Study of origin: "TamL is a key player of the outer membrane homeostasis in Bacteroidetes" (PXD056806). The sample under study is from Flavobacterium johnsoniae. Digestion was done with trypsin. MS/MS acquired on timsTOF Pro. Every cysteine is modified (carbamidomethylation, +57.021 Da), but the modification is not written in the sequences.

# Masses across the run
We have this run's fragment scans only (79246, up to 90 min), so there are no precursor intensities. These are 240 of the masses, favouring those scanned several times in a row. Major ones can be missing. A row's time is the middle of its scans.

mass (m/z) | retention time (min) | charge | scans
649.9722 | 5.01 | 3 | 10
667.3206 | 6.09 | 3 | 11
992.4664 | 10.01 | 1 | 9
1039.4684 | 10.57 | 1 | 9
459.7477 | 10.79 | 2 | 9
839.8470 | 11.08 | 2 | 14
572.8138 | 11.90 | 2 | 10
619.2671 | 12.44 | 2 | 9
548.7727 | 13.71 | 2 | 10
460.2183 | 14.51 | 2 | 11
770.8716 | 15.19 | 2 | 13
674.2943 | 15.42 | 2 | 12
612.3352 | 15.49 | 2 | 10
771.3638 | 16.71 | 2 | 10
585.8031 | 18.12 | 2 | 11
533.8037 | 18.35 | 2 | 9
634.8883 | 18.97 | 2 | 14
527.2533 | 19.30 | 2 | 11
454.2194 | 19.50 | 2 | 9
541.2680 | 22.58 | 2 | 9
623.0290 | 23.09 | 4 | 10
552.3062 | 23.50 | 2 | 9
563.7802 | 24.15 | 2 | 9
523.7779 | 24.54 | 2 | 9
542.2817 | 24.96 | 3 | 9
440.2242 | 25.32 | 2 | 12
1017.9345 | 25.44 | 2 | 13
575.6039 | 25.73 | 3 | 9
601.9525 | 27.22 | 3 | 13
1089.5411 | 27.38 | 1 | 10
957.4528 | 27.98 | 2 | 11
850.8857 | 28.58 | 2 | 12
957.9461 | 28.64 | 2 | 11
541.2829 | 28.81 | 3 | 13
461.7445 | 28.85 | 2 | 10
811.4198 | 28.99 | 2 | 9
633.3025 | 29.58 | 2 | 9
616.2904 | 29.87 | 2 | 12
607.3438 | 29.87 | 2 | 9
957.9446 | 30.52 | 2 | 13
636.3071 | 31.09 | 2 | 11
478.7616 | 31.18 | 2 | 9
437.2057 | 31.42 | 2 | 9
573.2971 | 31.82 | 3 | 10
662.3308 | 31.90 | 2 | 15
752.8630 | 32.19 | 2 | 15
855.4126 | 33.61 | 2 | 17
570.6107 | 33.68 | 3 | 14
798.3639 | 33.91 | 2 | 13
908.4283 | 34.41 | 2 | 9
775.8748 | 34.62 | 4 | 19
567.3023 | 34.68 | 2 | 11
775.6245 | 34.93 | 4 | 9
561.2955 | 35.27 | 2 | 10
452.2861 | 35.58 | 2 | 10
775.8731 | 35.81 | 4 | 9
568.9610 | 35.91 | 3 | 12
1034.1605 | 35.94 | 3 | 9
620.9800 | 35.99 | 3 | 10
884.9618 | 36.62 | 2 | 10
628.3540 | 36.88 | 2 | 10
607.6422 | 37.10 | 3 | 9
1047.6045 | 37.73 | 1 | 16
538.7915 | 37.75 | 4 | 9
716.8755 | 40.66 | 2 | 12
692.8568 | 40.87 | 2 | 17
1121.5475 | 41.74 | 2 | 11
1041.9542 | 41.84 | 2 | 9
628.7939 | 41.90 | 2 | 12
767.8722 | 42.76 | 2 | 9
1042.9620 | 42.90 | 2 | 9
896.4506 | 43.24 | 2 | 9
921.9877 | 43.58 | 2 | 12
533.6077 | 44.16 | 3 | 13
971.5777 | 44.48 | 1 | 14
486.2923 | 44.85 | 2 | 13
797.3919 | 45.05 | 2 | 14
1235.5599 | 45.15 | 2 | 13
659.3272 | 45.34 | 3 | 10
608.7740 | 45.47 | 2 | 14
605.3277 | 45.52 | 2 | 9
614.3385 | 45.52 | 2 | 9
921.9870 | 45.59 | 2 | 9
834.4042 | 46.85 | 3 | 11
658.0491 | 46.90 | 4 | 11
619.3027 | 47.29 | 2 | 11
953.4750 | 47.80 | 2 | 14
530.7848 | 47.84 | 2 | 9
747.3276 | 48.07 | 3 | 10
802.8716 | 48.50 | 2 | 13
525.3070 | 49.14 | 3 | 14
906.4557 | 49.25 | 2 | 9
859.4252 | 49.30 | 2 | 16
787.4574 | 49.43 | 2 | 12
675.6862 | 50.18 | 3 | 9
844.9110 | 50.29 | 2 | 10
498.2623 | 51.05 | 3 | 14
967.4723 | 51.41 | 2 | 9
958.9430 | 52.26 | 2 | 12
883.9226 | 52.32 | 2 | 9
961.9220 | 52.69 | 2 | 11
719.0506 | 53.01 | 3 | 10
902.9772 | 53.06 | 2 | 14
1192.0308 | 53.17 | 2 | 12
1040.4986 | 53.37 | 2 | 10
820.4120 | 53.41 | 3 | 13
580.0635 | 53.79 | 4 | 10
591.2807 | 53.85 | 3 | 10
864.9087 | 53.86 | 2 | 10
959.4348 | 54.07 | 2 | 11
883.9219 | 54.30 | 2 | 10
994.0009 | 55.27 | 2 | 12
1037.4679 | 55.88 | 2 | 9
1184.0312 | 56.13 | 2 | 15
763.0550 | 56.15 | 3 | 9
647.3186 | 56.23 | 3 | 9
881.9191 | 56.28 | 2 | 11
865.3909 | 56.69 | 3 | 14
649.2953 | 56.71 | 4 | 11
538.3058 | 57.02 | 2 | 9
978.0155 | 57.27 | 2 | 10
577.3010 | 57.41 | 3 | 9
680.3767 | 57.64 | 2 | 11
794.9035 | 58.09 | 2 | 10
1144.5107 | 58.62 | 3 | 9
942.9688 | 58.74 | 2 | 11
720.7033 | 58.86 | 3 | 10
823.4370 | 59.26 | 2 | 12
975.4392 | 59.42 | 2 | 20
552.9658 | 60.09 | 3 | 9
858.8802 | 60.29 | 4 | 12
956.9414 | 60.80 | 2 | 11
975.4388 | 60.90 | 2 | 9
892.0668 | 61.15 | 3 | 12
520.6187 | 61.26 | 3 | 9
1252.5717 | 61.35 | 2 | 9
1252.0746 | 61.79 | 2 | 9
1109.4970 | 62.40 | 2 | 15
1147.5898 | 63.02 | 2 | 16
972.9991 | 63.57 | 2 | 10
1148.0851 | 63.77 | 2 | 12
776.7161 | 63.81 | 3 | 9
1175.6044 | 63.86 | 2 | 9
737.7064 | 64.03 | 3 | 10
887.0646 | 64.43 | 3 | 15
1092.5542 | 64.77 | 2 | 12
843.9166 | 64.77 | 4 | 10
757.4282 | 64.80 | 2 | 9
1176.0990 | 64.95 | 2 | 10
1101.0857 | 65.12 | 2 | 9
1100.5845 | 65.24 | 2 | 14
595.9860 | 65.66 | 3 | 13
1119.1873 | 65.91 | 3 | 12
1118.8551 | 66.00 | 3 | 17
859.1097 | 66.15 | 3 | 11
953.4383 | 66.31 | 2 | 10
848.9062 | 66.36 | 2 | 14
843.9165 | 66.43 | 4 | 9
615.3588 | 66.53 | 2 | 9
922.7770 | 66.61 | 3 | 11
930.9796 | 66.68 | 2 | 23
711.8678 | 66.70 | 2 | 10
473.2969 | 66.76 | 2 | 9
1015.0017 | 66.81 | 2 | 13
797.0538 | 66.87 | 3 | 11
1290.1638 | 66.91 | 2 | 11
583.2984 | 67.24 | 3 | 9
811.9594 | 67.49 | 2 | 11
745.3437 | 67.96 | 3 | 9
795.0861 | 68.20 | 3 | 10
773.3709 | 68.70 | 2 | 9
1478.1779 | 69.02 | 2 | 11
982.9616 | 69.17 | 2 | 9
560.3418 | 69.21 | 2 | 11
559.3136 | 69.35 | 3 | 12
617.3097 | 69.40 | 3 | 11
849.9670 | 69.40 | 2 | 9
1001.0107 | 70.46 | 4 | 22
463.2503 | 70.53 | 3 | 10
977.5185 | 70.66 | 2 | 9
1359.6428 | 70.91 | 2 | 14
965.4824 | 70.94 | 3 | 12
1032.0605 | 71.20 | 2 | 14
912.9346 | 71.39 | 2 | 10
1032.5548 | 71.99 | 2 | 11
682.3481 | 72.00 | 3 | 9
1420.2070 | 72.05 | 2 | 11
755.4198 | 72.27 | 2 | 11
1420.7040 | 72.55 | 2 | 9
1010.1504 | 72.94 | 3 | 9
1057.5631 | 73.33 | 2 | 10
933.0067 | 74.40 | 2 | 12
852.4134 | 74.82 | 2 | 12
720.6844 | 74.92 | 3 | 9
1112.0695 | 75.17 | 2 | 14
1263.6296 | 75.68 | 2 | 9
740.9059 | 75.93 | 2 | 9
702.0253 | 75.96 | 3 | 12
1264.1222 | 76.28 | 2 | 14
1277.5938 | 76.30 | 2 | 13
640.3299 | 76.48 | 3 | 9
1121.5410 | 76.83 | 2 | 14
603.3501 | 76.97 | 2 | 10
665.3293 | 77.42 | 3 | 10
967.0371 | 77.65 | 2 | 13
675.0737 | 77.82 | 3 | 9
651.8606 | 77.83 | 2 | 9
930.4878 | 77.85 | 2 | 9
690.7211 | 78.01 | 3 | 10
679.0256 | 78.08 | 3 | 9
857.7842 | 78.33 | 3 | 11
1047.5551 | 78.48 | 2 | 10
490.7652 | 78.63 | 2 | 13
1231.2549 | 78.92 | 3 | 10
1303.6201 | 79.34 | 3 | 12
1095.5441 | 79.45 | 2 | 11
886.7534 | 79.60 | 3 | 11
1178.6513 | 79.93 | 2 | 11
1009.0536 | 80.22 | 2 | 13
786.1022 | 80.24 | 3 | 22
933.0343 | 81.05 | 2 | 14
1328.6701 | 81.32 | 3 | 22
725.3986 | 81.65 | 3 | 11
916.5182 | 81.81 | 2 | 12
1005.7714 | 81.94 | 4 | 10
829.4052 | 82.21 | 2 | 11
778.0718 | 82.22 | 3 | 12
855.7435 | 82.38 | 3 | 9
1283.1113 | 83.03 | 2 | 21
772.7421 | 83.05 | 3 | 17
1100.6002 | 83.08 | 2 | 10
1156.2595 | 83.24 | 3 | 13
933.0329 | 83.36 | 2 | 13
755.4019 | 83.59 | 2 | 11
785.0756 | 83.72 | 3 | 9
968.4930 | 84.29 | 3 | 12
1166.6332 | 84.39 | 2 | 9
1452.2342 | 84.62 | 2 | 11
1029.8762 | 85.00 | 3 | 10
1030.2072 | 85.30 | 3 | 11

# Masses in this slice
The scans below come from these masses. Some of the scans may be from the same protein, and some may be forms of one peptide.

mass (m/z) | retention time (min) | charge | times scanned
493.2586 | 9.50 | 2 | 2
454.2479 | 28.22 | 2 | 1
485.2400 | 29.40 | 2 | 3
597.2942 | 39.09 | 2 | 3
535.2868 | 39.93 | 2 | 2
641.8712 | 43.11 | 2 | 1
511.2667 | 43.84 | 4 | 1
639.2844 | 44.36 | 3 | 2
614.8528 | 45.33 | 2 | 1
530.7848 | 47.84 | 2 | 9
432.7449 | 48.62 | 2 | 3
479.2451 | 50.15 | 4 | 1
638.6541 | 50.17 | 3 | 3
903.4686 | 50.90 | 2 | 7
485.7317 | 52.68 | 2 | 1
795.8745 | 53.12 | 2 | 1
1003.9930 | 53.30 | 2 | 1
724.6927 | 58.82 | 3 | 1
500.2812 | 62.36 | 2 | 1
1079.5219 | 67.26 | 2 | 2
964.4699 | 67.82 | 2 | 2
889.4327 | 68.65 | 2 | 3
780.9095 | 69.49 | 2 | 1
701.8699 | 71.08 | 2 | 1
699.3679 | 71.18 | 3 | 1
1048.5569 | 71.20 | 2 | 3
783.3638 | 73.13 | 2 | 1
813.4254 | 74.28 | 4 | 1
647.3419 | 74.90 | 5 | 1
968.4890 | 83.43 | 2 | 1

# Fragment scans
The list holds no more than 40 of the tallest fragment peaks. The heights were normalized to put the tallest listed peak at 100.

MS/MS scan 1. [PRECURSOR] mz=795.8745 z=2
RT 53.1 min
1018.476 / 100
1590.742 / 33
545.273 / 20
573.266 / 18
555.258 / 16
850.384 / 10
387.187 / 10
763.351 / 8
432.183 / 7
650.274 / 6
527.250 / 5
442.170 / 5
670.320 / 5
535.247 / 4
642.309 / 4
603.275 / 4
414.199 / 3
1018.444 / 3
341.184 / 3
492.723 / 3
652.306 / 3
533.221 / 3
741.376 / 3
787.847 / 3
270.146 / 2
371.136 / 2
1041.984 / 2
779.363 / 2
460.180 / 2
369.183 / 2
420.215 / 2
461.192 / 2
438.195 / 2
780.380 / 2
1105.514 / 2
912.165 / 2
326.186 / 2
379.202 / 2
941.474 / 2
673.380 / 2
Explained peaks: [(420.22, "y4"), (535.25, "y5 +D"), (650.27, "y6 +D"), (763.35, "y7 +I"), (850.38, "y8 +S"), (1018.48, "y10 +PA"), (387.19, "b4"), (573.27, "b5 +W"), (670.32, "b6 +P"), (941.47, "b9 +ASI"), (369.18, "b4-H2O"), (555.26, "b5-H2O"), (652.31, "b6-H2O"), (545.27, "a5"), (1590.74, "precursor"), (460.18, "int ADSW")]
Peptide: IADSWPASIDDSSAR
Certainty: 99%
From: Nucleoside-diphosphate-sugar epimerase (SAMN05444388_101748, A0A1M5H8S7)

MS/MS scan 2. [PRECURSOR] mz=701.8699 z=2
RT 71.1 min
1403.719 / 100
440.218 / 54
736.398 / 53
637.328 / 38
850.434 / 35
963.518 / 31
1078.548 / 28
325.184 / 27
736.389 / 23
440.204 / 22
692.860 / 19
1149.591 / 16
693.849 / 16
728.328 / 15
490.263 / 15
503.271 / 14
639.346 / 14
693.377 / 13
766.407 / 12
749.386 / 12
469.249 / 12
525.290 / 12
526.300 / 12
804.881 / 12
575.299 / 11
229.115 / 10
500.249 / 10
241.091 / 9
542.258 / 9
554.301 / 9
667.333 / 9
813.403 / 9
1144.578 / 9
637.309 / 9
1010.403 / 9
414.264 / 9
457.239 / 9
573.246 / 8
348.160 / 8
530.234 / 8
Explained peaks: [(490.26, "y5"), (637.33, "y6 +F"), (736.40, "y7 +V"), (850.43, "y8 +N"), (963.52, "y9 +L"), (1078.55, "y10 +D"), (1149.59, "y11 +A"), (575.30, "y11^2+"), (325.18, "b4"), (440.22, "b5 +D"), (667.33, "b7 +LN"), (766.41, "b8 +V"), (749.39, "b8-NH3"), (639.35, "a7"), (692.86, "precursor-H2O^2+")]
Peptide: PGVADLNVFGGQTK
Certainty: 99%
From: Cobalt-zinc-cadmium resistance protein CzcA (SAMN05444388_1218, A0A1M5VXK3)

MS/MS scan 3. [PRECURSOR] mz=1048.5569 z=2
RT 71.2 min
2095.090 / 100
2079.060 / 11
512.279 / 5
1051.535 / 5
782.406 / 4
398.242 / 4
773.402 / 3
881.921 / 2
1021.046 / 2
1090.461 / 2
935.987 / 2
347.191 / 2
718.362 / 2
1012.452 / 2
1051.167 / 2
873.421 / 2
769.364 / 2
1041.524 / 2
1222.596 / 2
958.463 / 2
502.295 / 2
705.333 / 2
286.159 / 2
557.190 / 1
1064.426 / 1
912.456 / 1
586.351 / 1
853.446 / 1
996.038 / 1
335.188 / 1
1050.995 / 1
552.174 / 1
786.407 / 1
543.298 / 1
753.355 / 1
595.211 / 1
Explained peaks: [(335.19, "y3 +TSK"), (782.41, "y7"), (398.24, "b4"), (512.28, "b5 +N"), (912.46, "y8-NH3")]
Peptide: NLGINPYPANLFPVNHTSK
Certainty: 60%
From: Lysine--tRNA ligase (lysS, A0A1M6S5N8), if the peptide is right

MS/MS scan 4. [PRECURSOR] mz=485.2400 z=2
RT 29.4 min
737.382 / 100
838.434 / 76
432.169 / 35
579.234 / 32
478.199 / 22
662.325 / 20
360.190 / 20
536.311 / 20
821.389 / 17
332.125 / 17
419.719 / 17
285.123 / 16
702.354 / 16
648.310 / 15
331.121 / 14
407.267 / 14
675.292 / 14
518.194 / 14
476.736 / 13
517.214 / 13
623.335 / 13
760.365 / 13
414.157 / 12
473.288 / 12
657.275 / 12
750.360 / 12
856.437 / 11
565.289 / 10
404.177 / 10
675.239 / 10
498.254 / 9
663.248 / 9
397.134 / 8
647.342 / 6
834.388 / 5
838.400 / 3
Explained peaks: [(407.27, "y3 +FLK"), (536.31, "y4 +E"), (623.34, "y5 +S"), (737.38, "y6 +N"), (838.43, "y7 +T"), (419.72, "y7^2+"), (360.19, "y6-H2O^2+"), (821.39, "y7-NH3")]
Peptide: MTNSEFLK
Certainty: 99%
From: tRNA (guanine-N(7)-)-methyltransferase (trmB, A0A1M5GXB0)

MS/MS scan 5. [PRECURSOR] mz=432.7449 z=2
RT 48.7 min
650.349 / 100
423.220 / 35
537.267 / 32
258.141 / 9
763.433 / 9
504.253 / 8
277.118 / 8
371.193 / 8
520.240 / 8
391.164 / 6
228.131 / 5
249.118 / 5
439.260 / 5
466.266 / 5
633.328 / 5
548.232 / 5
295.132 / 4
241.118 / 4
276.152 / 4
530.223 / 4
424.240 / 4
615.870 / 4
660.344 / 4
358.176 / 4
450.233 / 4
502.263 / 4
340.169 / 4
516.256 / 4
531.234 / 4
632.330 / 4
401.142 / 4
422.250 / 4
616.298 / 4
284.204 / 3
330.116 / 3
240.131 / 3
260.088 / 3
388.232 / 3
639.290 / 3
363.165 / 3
Explained peaks: [(276.15, "y2 +EK"), (423.22, "y3 +F"), (537.27, "y4 +N"), (650.35, "y5 +L"), (763.43, "y6 +L"), (258.14, "y2-H2O"), (520.24, "y4-NH3"), (632.33, "y5-H2O"), (633.33, "y5-NH3"), (277.12, "int FE")]
Peptide: TLLNFEK
Certainty: 99%
From: Lnb N-terminal periplasmic domain-containing protein (Fjoh_0289, A5FN95)

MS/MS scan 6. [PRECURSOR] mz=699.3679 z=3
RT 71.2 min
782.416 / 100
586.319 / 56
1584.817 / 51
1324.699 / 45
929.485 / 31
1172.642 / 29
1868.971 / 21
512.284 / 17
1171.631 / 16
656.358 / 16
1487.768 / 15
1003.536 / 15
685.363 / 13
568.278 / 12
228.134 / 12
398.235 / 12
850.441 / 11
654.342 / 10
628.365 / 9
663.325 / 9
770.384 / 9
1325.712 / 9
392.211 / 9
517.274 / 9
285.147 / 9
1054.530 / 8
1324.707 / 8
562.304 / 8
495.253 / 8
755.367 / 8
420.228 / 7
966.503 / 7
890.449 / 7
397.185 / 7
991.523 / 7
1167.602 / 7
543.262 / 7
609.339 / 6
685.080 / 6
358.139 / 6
Explained peaks: [(685.36, "y6"), (782.42, "y7 +P"), (929.49, "y8 +F"), (1324.70, "y12"), (1487.77, "y13 +Y"), (1584.82, "y14 +P"), (1868.97, "y17 +GIN"), (991.52, "y18^2+ +L"), (228.13, "b2 +NL"), (398.24, "b4 +GI"), (512.28, "b5 +N"), (609.34, "b6 +P"), (1054.53, "b10"), (1167.60, "b11 +L"), (568.28, "y5-H2O"), (654.34, "y12-NH3^2+"), (495.25, "b5-NH3"), (755.37, "b7-NH3"), (966.50, "b18-H2O^2+"), (1325.71, "y12 isotope")]
Peptide: NLGINPYPANLFPVNHTSK
Certainty: 99%
From: Lysine--tRNA ligase (lysS, A0A1M6S5N8)

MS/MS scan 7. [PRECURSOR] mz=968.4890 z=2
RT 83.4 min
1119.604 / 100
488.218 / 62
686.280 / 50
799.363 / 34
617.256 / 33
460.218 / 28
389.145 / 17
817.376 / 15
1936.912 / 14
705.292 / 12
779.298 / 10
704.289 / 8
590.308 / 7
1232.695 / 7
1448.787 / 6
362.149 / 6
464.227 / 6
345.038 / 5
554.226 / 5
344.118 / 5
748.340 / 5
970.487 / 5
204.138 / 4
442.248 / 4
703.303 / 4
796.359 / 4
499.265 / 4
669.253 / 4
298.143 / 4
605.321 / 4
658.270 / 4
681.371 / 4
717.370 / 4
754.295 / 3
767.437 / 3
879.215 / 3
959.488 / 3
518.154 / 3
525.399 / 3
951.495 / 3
Explained peaks: [(204.14, "y2 +GK"), (590.31, "y6"), (1119.60, "y11"), (1232.70, "y12 +I"), (1448.79, "y14 +ES"), (389.15, "b3 +[Gln->pyro-Glu]-QYN"), (488.22, "b4 +V"), (617.26, "b5 +E"), (704.29, "b6 +S"), (817.38, "b7 +I"), (686.28, "b6-H2O"), (799.36, "b7-H2O"), (460.22, "a4"), (959.49, "precursor-H2O^2+")]
Peptide: [Gln->pyro-Glu]-QYNVESIPATFILDASGK
Certainty: 90%
From: Thioredoxin-like (SAMN05444388_107101, A0A1M5QNC0)

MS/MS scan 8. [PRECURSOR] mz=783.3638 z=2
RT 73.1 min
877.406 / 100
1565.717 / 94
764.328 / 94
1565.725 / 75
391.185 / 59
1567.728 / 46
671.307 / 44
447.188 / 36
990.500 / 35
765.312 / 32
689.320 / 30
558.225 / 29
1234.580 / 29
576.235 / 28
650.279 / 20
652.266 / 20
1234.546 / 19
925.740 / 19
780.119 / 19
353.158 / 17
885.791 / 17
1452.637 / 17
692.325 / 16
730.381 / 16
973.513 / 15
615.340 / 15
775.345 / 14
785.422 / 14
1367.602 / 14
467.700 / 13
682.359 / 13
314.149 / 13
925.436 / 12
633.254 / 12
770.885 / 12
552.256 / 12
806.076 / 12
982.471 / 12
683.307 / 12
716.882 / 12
Explained peaks: [(391.19, "y3 +DEK"), (650.28, "y5 +QM"), (764.33, "y6 +N"), (877.41, "y7 +I"), (990.50, "y8 +L"), (1234.55, "y10 +DE"), (683.31, "y11^2+ +M"), (1452.64, "y12 +S"), (447.19, "b4"), (576.24, "b5 +E"), (689.32, "b6 +L"), (633.25, "y5-NH3"), (314.15, "b3-H2O"), (558.23, "b5-H2O"), (671.31, "b6-H2O"), (1565.73, "precursor")]
Peptide: ISMDELINQMDEK
Certainty: 99%
From: Cobalt-zinc-cadmium resistance protein CzcA (SAMN05444388_1218, A0A1M5VXK3)

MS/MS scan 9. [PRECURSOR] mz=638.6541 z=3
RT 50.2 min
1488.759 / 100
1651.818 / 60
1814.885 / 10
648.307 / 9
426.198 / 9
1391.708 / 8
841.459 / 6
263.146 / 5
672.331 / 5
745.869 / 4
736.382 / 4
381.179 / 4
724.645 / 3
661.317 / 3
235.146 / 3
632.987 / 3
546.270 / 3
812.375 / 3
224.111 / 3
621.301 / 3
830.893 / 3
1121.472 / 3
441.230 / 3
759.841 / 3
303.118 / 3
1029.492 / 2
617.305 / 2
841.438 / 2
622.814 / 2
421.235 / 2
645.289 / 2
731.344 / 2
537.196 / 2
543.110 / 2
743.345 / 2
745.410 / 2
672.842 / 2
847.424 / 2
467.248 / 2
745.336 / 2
Explained peaks: [(841.46, "y7"), (421.24, "y7^2+"), (1391.71, "y12"), (1488.76, "y13 +P"), (1651.82, "y14 +Y"), (1814.89, "y15 +Y"), (426.20, "b3 +VYY"), (235.15, "a2"), (632.99, "precursor-NH3^3+"), (648.31, "int PGLENH")]
Peptide: VYYPGLENHPFHEIAK
Certainty: 90%
From: Cystathionine gamma-lyase (SAMN05444388_109104, A0A1M5S338)

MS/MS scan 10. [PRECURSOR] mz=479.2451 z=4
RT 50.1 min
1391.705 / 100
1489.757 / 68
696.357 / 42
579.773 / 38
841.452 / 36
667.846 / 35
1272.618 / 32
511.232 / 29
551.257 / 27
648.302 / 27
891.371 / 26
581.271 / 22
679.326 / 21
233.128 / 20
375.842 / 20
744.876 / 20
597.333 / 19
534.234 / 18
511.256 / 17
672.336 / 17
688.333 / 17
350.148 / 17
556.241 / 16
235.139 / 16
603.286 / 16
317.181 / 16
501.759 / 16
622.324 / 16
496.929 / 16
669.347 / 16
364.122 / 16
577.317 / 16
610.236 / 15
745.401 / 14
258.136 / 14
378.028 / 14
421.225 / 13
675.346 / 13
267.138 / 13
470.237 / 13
Same neutral mass as scan 9, at another charge and at about the same time. Recurring here: that scan's y7, y7^2+ and y12.
Explained peaks: [(597.33, "y5"), (841.45, "y7 +PF"), (421.23, "y7^2+"), (667.85, "y11^2+"), (1391.71, "y12 +G"), (696.36, "y12^2+"), (744.88, "y13^2+ +P"), (496.93, "y13^3+"), (675.35, "b6-H2O"), (511.23, "int PFHE")]
Peptide: VYYPGLENHPFHEIAK
Certainty: 90%
From: Cystathionine gamma-lyase (SAMN05444388_109104, A0A1M5S338)

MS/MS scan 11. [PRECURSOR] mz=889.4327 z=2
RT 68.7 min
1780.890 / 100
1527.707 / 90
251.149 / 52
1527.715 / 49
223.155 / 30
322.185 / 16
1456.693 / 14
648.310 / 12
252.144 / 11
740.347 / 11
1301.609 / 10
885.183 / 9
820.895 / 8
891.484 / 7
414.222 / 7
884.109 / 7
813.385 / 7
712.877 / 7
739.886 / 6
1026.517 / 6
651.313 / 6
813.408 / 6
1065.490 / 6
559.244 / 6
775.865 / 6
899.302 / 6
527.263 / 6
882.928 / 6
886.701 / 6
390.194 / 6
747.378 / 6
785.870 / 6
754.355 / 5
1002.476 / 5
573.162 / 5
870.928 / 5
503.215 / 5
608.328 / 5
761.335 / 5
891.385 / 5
Explained peaks: [(322.19, "y2 +FR"), (648.31, "y5 +NPD"), (1301.61, "y10"), (651.31, "y10^2+"), (1527.72, "y12 +PE"), (820.90, "y13^2+ +I"), (251.15, "b2 +HI"), (1456.69, "b12"), (223.16, "a2"), (503.22, "int PEFE")]
Peptide: HIPEFEITYNPDFR
Certainty: 90%
From: Nucleoside-diphosphate-sugar epimerase (SAMN05444388_101748, A0A1M5H8S7)

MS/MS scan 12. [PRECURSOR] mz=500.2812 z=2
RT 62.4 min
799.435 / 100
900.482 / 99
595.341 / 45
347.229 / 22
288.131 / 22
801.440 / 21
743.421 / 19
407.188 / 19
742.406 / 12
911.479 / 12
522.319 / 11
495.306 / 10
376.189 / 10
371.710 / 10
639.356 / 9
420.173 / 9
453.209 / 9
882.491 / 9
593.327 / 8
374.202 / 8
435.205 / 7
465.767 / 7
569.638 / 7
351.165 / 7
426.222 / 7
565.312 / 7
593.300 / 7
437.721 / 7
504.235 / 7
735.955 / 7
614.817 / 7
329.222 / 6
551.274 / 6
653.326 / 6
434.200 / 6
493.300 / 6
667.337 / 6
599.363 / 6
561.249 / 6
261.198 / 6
Explained peaks: [(347.23, "y3 +LSK"), (595.34, "y5 +TF"), (742.41, "y6 +F"), (371.71, "y6^2+"), (799.44, "y7 +G"), (900.48, "y8 +T"), (653.33, "b6"), (329.22, "y3-H2O"), (453.21, "int GFTF")]
Peptide: VTGFTFLSK
Certainty: 99%
From: Lysine--tRNA ligase (lysS, A0A1M6S5N8)

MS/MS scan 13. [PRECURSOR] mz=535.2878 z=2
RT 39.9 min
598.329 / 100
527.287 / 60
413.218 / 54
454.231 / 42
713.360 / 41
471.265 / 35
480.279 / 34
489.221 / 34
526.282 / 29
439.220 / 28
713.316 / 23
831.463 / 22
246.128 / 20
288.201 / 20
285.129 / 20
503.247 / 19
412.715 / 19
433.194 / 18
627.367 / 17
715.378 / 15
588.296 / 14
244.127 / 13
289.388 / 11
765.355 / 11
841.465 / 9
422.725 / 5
Explained peaks: [(288.20, "y2 +LR"), (598.33, "y4 +YF"), (713.36, "y5 +D"), (841.47, "y6 +K"), (412.72, "y6-NH3^2+"), (454.23, "b4-H2O"), (765.36, "b6-NH3"), (439.22, "b7-H2O^2+"), (526.28, "precursor-H2O^2+"), (244.13, "int KD")]
Peptide: EVKDYFLR
Certainty: 99%
From: CBS domain-containing protein (SAMN05444388_110129, A0A1M5STL0)

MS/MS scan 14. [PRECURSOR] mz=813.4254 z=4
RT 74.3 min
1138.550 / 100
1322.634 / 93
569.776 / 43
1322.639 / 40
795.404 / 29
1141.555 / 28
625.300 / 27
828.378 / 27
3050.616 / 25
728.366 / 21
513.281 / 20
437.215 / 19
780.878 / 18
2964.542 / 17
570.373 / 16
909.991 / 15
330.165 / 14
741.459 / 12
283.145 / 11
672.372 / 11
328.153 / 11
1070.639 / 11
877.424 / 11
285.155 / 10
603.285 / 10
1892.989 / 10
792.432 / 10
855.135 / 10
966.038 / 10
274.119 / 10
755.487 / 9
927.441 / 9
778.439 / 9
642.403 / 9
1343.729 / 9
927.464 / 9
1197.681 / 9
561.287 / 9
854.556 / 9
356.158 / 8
Explained peaks: [(513.28, "y4"), (828.38, "y7 +AED"), (927.46, "y8 +V"), (1138.55, "y10 +PN"), (569.78, "y10^2+"), (1322.63, "y12 +PS"), (2964.54, "y27"), (356.16, "b5-H2O"), (285.16, "int NVA"), (330.17, "int SEL")]
Peptide: AGASSVSELCIVGKPVIFIPSPNVAEDHQTK
Certainty: 60%
From: UDP-N-acetylglucosamine--N-acetylmuramyl-(pentapeptide) pyrophosphoryl-undecaprenol N-acetylglucosamine transferase (murG, A5FIY3), if the peptide is right

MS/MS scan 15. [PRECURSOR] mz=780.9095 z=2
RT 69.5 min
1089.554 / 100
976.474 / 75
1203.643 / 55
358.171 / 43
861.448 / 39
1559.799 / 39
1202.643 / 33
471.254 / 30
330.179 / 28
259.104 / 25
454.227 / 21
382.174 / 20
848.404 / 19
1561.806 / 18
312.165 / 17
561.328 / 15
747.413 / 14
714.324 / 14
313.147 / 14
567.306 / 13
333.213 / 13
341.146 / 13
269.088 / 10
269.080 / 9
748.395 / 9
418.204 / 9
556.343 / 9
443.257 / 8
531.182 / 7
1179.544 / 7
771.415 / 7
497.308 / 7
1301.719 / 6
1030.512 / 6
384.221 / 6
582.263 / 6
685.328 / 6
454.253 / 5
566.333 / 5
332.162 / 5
Explained peaks: no assignments
Peptide: none found
Some peaks fit a peptide that may have been co-isolated: SNGVILDNWDLSVK/2 at m/z 780.41, with b3 259.10, y3 333.21, b4 358.17, b5 471.25, y5 561.33, y7 861.45, y8 976.47, y9 1089.55, y10 1202.64

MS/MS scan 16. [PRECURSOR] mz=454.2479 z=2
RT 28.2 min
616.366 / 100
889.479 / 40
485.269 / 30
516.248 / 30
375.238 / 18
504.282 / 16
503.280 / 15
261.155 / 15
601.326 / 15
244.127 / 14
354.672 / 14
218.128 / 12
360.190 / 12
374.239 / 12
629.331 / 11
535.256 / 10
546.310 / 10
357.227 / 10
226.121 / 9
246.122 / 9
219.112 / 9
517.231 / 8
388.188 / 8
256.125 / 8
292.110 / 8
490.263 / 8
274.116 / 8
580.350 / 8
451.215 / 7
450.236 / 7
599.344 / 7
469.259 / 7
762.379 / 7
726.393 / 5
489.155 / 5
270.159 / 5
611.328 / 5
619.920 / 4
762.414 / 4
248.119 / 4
Explained peaks: [(261.16, "y2 +NK"), (374.24, "y3 +I"), (503.28, "y4 +E"), (616.37, "y5 +L"), (244.13, "y2-NH3"), (485.27, "y4-H2O"), (599.34, "y5-NH3"), (762.41, "y6-NH3"), (274.12, "b2-H2O"), (388.19, "b3-NH3"), (516.25, "b4-H2O"), (517.23, "b4-NH3"), (629.33, "b5-H2O")]
Peptide: QYLEINK
Certainty: 99%
From: tRNA (guanine-N(7)-)-methyltransferase (trmB, A0A1M5GXB0)

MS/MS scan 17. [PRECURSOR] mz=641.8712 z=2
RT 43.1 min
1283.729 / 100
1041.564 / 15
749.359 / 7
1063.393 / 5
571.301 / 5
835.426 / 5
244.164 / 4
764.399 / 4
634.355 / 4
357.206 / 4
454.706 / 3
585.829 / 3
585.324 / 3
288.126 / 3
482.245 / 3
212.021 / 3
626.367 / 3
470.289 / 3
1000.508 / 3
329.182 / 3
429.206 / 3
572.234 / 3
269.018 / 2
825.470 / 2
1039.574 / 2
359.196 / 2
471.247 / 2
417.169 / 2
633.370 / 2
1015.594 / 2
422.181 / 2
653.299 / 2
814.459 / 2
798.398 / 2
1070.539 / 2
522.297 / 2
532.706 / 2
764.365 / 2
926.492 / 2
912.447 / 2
Explained peaks: [(244.16, "y2 +PK"), (1041.56, "y9"), (585.32, "y10^2+ +K"), (357.21, "b3 +IKD"), (470.29, "b4 +L"), (926.49, "b8"), (1039.57, "b9 +L"), (633.37, "precursor-NH3^2+"), (585.83, "y10^2+ isotope")]
Peptide: IKDLNDNILPK
Certainty: 99%
From: Cobalt-zinc-cadmium resistance protein CzcA (SAMN05444388_1218, A0A1M5VXK3)

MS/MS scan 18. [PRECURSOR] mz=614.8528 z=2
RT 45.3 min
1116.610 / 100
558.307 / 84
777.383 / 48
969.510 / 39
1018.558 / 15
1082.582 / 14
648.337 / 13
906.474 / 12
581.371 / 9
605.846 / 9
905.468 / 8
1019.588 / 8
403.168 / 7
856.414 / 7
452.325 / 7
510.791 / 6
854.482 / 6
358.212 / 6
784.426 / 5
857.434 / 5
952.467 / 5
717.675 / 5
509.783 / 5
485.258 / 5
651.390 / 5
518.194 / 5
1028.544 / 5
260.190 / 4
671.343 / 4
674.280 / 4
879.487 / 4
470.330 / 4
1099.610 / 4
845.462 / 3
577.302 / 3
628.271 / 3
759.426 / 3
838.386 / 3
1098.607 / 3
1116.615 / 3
Explained peaks: [(648.34, "y5"), (777.38, "y6 +E"), (905.47, "y7 +K"), (1018.56, "y8 +L"), (509.78, "y8^2+"), (558.31, "y9^2+ +P"), (452.33, "b4"), (581.37, "b5 +E"), (854.48, "b7 +IC"), (969.51, "b8 +D"), (485.26, "b8^2+"), (1082.58, "b9 +I"), (952.47, "b8-NH3"), (605.85, "precursor-H2O^2+"), (518.19, "int EICD")]
Peptide: IPLKEICDIK
Certainty: 99%
From: Cobalt-zinc-cadmium resistance protein CzcA (SAMN05444388_1218, A0A1M5VXK3)

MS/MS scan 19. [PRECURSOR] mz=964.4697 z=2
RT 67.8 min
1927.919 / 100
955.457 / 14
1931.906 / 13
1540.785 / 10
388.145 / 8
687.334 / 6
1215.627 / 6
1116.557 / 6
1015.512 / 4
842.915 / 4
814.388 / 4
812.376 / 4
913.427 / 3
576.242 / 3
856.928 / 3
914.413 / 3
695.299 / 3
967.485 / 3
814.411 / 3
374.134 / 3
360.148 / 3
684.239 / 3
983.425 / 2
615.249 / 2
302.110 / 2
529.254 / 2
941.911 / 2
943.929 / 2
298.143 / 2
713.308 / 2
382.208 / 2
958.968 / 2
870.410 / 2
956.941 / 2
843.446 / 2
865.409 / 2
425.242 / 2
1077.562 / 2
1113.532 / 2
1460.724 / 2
Explained peaks: [(687.33, "y5"), (1015.51, "y8 +SIQ"), (1116.56, "y9 +T"), (1215.63, "y10 +V"), (1540.79, "y13 +PEV"), (814.41, "y14^2+ +S"), (842.92, "y15^2+ +G"), (388.15, "b4"), (713.31, "b7 +PEV"), (812.38, "b8 +V"), (913.43, "b9 +T"), (1113.53, "b11 +SI"), (695.30, "b7-H2O"), (983.43, "b10-NH3"), (360.15, "a4"), (955.46, "precursor-H2O^2+"), (1927.92, "precursor"), (425.24, "int PEVV")]
Peptide: NEGSPEVVTSIQTFYEK
Certainty: 99%
From: tRNA (guanine-N(7)-)-methyltransferase (trmB, A0A1M5GXB0)

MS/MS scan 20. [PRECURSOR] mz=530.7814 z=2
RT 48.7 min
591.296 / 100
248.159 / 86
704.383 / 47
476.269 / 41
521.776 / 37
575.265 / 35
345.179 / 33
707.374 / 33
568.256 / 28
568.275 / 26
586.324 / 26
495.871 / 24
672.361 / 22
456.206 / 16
Explained peaks: [(248.16, "y2 +TK"), (476.27, "y4 +ID"), (591.30, "y5 +D"), (704.38, "y6 +I"), (345.18, "y3-H2O"), (568.26, "b5-NH3"), (521.78, "precursor-H2O^2+")]
Peptide: QDLIDIDTK
Certainty: 99%
From: UDP-N-acetylglucosamine--N-acetylmuramyl-(pentapeptide) pyrophosphoryl-undecaprenol N-acetylglucosamine transferase (murG, A5FIY3)

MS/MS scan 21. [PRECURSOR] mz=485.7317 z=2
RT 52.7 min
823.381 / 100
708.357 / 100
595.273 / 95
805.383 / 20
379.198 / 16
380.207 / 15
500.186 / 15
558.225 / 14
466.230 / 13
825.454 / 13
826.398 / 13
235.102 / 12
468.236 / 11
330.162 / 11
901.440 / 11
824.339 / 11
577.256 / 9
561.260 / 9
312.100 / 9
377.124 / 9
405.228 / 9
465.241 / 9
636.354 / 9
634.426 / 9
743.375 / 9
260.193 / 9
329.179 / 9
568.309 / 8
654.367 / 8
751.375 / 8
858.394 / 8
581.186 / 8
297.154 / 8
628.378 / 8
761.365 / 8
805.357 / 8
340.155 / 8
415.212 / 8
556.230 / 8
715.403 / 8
Explained peaks: [(379.20, "y3 +MTK"), (466.23, "y4 +S"), (595.27, "y5 +E"), (708.36, "y6 +L"), (823.38, "y7 +D"), (824.34, "b7"), (577.26, "y5-H2O"), (805.38, "y7-H2O"), (235.10, "a2"), (330.16, "int LES")]
Peptide: FDLESMTK
Certainty: 99%
From: Nucleoside-diphosphate-sugar epimerase (SAMN05444388_101748, A0A1M5H8S7)

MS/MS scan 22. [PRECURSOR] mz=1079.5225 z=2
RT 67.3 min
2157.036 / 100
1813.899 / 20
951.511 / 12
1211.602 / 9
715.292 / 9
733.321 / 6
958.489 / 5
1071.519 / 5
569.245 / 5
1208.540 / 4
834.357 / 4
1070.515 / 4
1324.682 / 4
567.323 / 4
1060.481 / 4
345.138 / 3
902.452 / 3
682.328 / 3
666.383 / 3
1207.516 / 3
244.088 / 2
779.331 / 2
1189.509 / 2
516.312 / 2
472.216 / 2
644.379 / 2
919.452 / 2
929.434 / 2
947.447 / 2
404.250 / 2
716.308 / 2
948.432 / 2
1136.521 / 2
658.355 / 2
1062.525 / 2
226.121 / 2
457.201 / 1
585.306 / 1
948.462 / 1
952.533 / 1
Explained peaks: [(404.25, "y4"), (567.32, "y5 +Y"), (666.38, "y6 +V"), (951.51, "y9 +PST"), (1211.60, "y11 +ME"), (1324.68, "y12 +I"), (1813.90, "y16"), (244.09, "b2 +EN"), (345.14, "b3 +T"), (733.32, "b6 +PQY"), (834.36, "b7 +T"), (947.45, "b8 +I"), (1207.52, "b10 +ME"), (715.29, "b6-H2O"), (929.43, "b8-H2O"), (1060.48, "b9-H2O"), (1189.51, "b10-H2O"), (919.45, "a8"), (1070.52, "precursor-H2O^2+")]
Peptide: ENTPQYTIMEPSTVYGISK
Certainty: 99%
From: Nucleoside-diphosphate-sugar epimerase (SAMN05444388_101748, A0A1M5H8S7)

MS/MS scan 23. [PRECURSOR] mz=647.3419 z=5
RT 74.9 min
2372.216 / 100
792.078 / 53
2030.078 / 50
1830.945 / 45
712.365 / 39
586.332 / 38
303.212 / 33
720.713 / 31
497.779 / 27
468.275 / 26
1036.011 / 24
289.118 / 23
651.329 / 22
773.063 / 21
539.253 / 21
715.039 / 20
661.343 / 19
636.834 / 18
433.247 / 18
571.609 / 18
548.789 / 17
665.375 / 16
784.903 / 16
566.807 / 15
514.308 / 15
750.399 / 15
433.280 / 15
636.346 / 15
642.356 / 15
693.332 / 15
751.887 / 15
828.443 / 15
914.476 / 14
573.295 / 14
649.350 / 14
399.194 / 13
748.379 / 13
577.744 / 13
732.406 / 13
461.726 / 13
Explained peaks: [(303.21, "y2 +KR"), (586.33, "y5 +PAD"), (497.78, "y9^2+"), (2030.08, "y19"), (2372.22, "y23"), (661.34, "b6"), (748.38, "b7 +S"), (514.31, "b5-H2O"), (433.25, "int FTLA"), (651.33, "int PALMTH")]
Peptide: VFTLAESLGGVESLANHPALMTHASIPADKR
Certainty: 60%
From: Cystathionine gamma-lyase (SAMN05444388_109104, A0A1M5S338), if the peptide is right

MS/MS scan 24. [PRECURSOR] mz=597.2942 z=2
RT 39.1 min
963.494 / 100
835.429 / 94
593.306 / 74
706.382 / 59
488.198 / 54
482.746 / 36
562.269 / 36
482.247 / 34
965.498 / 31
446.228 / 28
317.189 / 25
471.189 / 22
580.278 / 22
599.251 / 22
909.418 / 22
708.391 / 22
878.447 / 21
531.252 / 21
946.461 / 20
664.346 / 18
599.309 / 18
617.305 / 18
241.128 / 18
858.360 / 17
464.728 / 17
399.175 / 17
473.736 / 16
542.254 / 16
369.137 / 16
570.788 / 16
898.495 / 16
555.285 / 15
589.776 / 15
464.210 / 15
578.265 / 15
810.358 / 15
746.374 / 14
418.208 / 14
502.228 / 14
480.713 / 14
Explained peaks: [(317.19, "y3 +AAR"), (446.23, "y4 +E"), (593.31, "y5 +F"), (706.38, "y6 +L"), (835.43, "y7 +E"), (963.49, "y8 +Q"), (482.25, "y8^2+"), (488.20, "b4"), (946.46, "y8-NH3"), (473.74, "y8-NH3^2+"), (482.75, "y8^2+ isotope")]
Peptide: TEQELFEAAR
Certainty: 99%
From: Lysine--tRNA ligase (lysS, A0A1M6S5N8)

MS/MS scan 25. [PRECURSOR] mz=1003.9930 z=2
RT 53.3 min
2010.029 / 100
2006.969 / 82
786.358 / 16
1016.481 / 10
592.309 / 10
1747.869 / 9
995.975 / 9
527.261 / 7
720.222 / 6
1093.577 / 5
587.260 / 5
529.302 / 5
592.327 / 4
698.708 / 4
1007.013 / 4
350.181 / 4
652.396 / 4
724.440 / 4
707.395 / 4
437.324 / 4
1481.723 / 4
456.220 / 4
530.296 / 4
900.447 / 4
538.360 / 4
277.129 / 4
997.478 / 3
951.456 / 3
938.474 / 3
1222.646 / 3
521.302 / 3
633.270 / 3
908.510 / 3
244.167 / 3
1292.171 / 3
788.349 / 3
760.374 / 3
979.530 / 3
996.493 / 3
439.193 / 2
Explained peaks: [(592.31, "y5"), (1093.58, "y10"), (1747.87, "y16"), (938.47, "y17^2+ +Q"), (587.26, "b5"), (786.36, "b7 +QA"), (2006.97, "precursor")]
Peptide: MQQAQQAQDTATINSLMK
Certainty: 90%
From: DUF4369 domain-containing protein (SAMN05444388_107100, A0A1M5QN41)

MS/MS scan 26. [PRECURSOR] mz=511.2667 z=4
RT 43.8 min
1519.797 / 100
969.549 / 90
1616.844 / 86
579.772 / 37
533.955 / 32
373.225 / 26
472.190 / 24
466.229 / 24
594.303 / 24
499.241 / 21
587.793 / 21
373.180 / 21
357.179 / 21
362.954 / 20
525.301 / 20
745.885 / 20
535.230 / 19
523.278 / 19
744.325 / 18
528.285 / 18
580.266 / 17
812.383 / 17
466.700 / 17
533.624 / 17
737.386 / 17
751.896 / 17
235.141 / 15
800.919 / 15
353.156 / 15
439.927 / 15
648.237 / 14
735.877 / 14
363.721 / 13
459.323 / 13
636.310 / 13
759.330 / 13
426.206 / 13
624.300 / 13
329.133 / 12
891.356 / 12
Compared with scan 9, this peptide measures about 128.10 Da heavier. Shared peaks include that scan's b3. Moved by the same mass: that scan's y7 to 969.55 (y8 here), y12 to 1519.80 (y13 here), y13 to 1616.84 (y14 here).
Explained peaks: [(459.32, "y4"), (969.55, "y8"), (1519.80, "y13"), (1616.84, "y14 +P"), (426.21, "b3 +VYY"), (580.27, "b5 +PG"), (751.90, "y13-NH3^2+"), (235.14, "a2")]
Peptide: VYYPGLENHPFHEIAKK
Certainty: 90%
From: Cystathionine gamma-lyase (SAMN05444388_109104, A0A1M5S338)

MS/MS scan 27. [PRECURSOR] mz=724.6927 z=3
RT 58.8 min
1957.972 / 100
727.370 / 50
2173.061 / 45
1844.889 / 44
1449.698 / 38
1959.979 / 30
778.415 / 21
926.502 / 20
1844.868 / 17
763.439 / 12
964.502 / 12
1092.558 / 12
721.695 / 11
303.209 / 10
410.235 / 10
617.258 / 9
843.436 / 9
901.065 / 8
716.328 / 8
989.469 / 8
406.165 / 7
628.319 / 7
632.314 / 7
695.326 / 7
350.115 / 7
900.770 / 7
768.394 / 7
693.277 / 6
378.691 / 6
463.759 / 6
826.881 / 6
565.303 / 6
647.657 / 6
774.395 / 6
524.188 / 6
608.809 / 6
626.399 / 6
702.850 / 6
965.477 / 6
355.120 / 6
Explained peaks: [(763.44, "y6"), (926.50, "y7 +Y"), (463.76, "y7^2+"), (778.42, "y13^2+"), (1844.89, "y15 +CE"), (1957.97, "y16 +L"), (617.26, "b5")]
Peptide: DVLCEGDDKTLYNQVFKK
Certainty: 90%
From: Lysine--tRNA ligase (lysS, A0A1M6S5N8)

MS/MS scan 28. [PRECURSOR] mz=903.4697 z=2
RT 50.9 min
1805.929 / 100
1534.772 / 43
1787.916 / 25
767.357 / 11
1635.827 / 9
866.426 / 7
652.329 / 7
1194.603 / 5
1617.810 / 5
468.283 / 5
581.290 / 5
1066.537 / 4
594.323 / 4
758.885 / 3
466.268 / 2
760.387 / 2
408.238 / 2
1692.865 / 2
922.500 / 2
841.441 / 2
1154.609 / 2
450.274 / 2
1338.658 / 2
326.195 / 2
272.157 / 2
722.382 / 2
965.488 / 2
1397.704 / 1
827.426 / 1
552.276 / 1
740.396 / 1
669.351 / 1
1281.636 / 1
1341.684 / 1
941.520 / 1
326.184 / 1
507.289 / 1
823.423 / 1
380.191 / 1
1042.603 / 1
Explained peaks: no assignments
Peptide: unknown

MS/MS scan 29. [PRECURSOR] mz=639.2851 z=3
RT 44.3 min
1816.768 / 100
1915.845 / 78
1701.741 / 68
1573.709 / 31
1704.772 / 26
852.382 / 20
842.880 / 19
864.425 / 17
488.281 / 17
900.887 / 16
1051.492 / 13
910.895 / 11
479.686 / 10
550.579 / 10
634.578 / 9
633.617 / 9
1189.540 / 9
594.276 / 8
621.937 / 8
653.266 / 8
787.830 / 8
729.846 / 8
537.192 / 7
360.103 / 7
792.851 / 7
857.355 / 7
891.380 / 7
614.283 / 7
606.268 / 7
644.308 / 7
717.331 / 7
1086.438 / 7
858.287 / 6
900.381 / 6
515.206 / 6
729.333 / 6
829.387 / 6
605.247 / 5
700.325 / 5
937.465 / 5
Explained peaks: [(488.28, "y4"), (864.43, "y7 +FND"), (594.28, "y10^2+ +HDA"), (729.33, "y13^2+ +GNV"), (1701.74, "y15 +ED"), (1816.77, "y16 +D"), (700.33, "y6-NH3"), (900.38, "y16-NH3^2+"), (633.62, "precursor-NH3^3+"), (1915.85, "precursor"), (360.10, "int DED")]
Peptide: VDEDGNVHDAFNDAELR
Certainty: 90%
From: Lysine--tRNA ligase (lysS, A0A1M6S5N8)

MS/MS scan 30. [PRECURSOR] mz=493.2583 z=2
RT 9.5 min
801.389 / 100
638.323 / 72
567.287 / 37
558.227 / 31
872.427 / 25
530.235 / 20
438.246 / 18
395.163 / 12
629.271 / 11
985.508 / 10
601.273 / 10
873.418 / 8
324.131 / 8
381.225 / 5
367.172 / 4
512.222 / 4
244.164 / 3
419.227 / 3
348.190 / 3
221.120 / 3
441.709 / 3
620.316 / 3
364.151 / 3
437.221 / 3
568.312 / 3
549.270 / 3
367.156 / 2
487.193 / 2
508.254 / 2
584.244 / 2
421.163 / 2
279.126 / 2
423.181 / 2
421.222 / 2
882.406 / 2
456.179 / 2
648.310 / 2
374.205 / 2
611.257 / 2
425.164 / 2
Explained peaks: [(244.16, "y2 +PK"), (381.23, "y3 +H"), (438.25, "y4 +G"), (567.29, "y5 +E"), (638.32, "y6 +A"), (801.39, "y7 +Y"), (872.43, "y8 +A"), (348.19, "b3 +LAY"), (419.23, "b4 +A"), (421.22, "y4-NH3"), (549.27, "y5-H2O"), (620.32, "y6-H2O"), (985.51, "precursor"), (324.13, "int EGH"), (364.15, "int YAE")]
Peptide: LAYAEGHPK
Certainty: 99%
From: DUF4369 domain-containing protein (SAMN05444388_107100, A0A1M5QN41)

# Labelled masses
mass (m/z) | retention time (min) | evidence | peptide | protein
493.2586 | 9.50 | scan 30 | LAYAEGHPK | DUF4369 domain-containing protein (A0A1M5QN41)
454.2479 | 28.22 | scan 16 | QYLEINK | trmB
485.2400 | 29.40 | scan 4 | MTNSEFLK | trmB
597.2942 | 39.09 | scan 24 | TEQELFEAAR | lysS
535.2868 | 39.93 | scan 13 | EVKDYFLR | CBS domain-containing protein (A0A1M5STL0)
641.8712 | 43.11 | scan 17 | IKDLNDNILPK | Cobalt-zinc-cadmium resistance protein CzcA (A0A1M5VXK3)
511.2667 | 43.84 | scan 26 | VYYPGLENHPFHEIAKK | Cystathionine gamma-lyase (A0A1M5S338)
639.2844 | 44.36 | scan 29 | VDEDGNVHDAFNDAELR | lysS
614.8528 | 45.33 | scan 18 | IPLKEICDIK | Cobalt-zinc-cadmium resistance protein CzcA (A0A1M5VXK3)
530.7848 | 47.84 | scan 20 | QDLIDIDTK | murG
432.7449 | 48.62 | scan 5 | TLLNFEK | Lnb N-terminal periplasmic domain-containing protein (A5FN95)
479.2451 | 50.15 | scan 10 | VYYPGLENHPFHEIAK | Cystathionine gamma-lyase (A0A1M5S338)
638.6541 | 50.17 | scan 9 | VYYPGLENHPFHEIAK | Cystathionine gamma-lyase (A0A1M5S338)
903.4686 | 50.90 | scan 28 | no label | -
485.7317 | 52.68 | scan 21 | FDLESMTK | Nucleoside-diphosphate-sugar epimerase (A0A1M5H8S7)
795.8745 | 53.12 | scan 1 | IADSWPASIDDSSAR | Nucleoside-diphosphate-sugar epimerase (A0A1M5H8S7)
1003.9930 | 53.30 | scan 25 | MQQAQQAQDTATINSLMK | DUF4369 domain-containing protein (A0A1M5QN41)
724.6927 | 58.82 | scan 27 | DVLCEGDDKTLYNQVFKK | lysS
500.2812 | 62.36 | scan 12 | VTGFTFLSK | lysS
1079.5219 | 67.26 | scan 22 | ENTPQYTIMEPSTVYGISK | Nucleoside-diphosphate-sugar epimerase (A0A1M5H8S7)
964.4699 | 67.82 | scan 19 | NEGSPEVVTSIQTFYEK | trmB
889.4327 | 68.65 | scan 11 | HIPEFEITYNPDFR | Nucleoside-diphosphate-sugar epimerase (A0A1M5H8S7)
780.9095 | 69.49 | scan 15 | no label | -
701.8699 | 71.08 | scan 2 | PGVADLNVFGGQTK | Cobalt-zinc-cadmium resistance protein CzcA (A0A1M5VXK3)
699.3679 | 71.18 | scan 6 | NLGINPYPANLFPVNHTSK | lysS
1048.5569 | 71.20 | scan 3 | NLGINPYPANLFPVNHTSK (uncertain) | lysS, if the peptide is right
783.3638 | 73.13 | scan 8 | ISMDELINQMDEK | Cobalt-zinc-cadmium resistance protein CzcA (A0A1M5VXK3)
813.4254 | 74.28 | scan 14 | AGASSVSELCIVGKPVIFIPSPNVAEDHQTK (uncertain) | murG, if the peptide is right
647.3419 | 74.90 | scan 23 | VFTLAESLGGVESLANHPALMTHASIPADKR (uncertain) | Cystathionine gamma-lyase (A0A1M5S338), if the peptide is right
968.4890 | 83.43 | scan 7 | [Gln->pyro-Glu]-QYNVESIPATFILDASGK | Thioredoxin-like (A0A1M5QNC0)

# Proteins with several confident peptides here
- Scans 1, 11, 21 and 22: 4 peptides of Nucleoside-diphosphate-sugar epimerase (SAMN05444388_101748, A0A1M5H8S7). These scans cover residues 129-147, 259-272, 275-289 and 298-305 of its 312 residues.
- Scans 2, 8, 17 and 18: 4 peptides of Cobalt-zinc-cadmium resistance protein CzcA (SAMN05444388_1218, A0A1M5VXK3). These scans cover residues 171-184, 306-316, 636-648 and 793-802 of its 1032 residues.
- Scans 4, 16 and 19: 3 peptides of tRNA (guanine-N(7)-)-methyltransferase (trmB, A0A1M5GXB0). These scans cover residues 138-145 and 191-214 of its 225 residues.
- Scans 6, 12, 24, 27 and 29: 5 peptides of Lysine--tRNA ligase (lysS, A0A1M6S5N8). These scans cover residues 19-37, 83-100, 126-134, 144-160 and 339-348 of its 567 residues. Scan 3 may belong here too.
- Scans 9, 10 and 26: 2 peptides of Cystathionine gamma-lyase (SAMN05444388_109104, A0A1M5S338). These scans cover residues 273-289 of its 380 residues. Scan 23 may belong here too.
- Scans 25 and 30: 2 peptides of DUF4369 domain-containing protein (SAMN05444388_107100, A0A1M5QN41). These scans cover residues 145-162 and 180-188 of its 253 residues.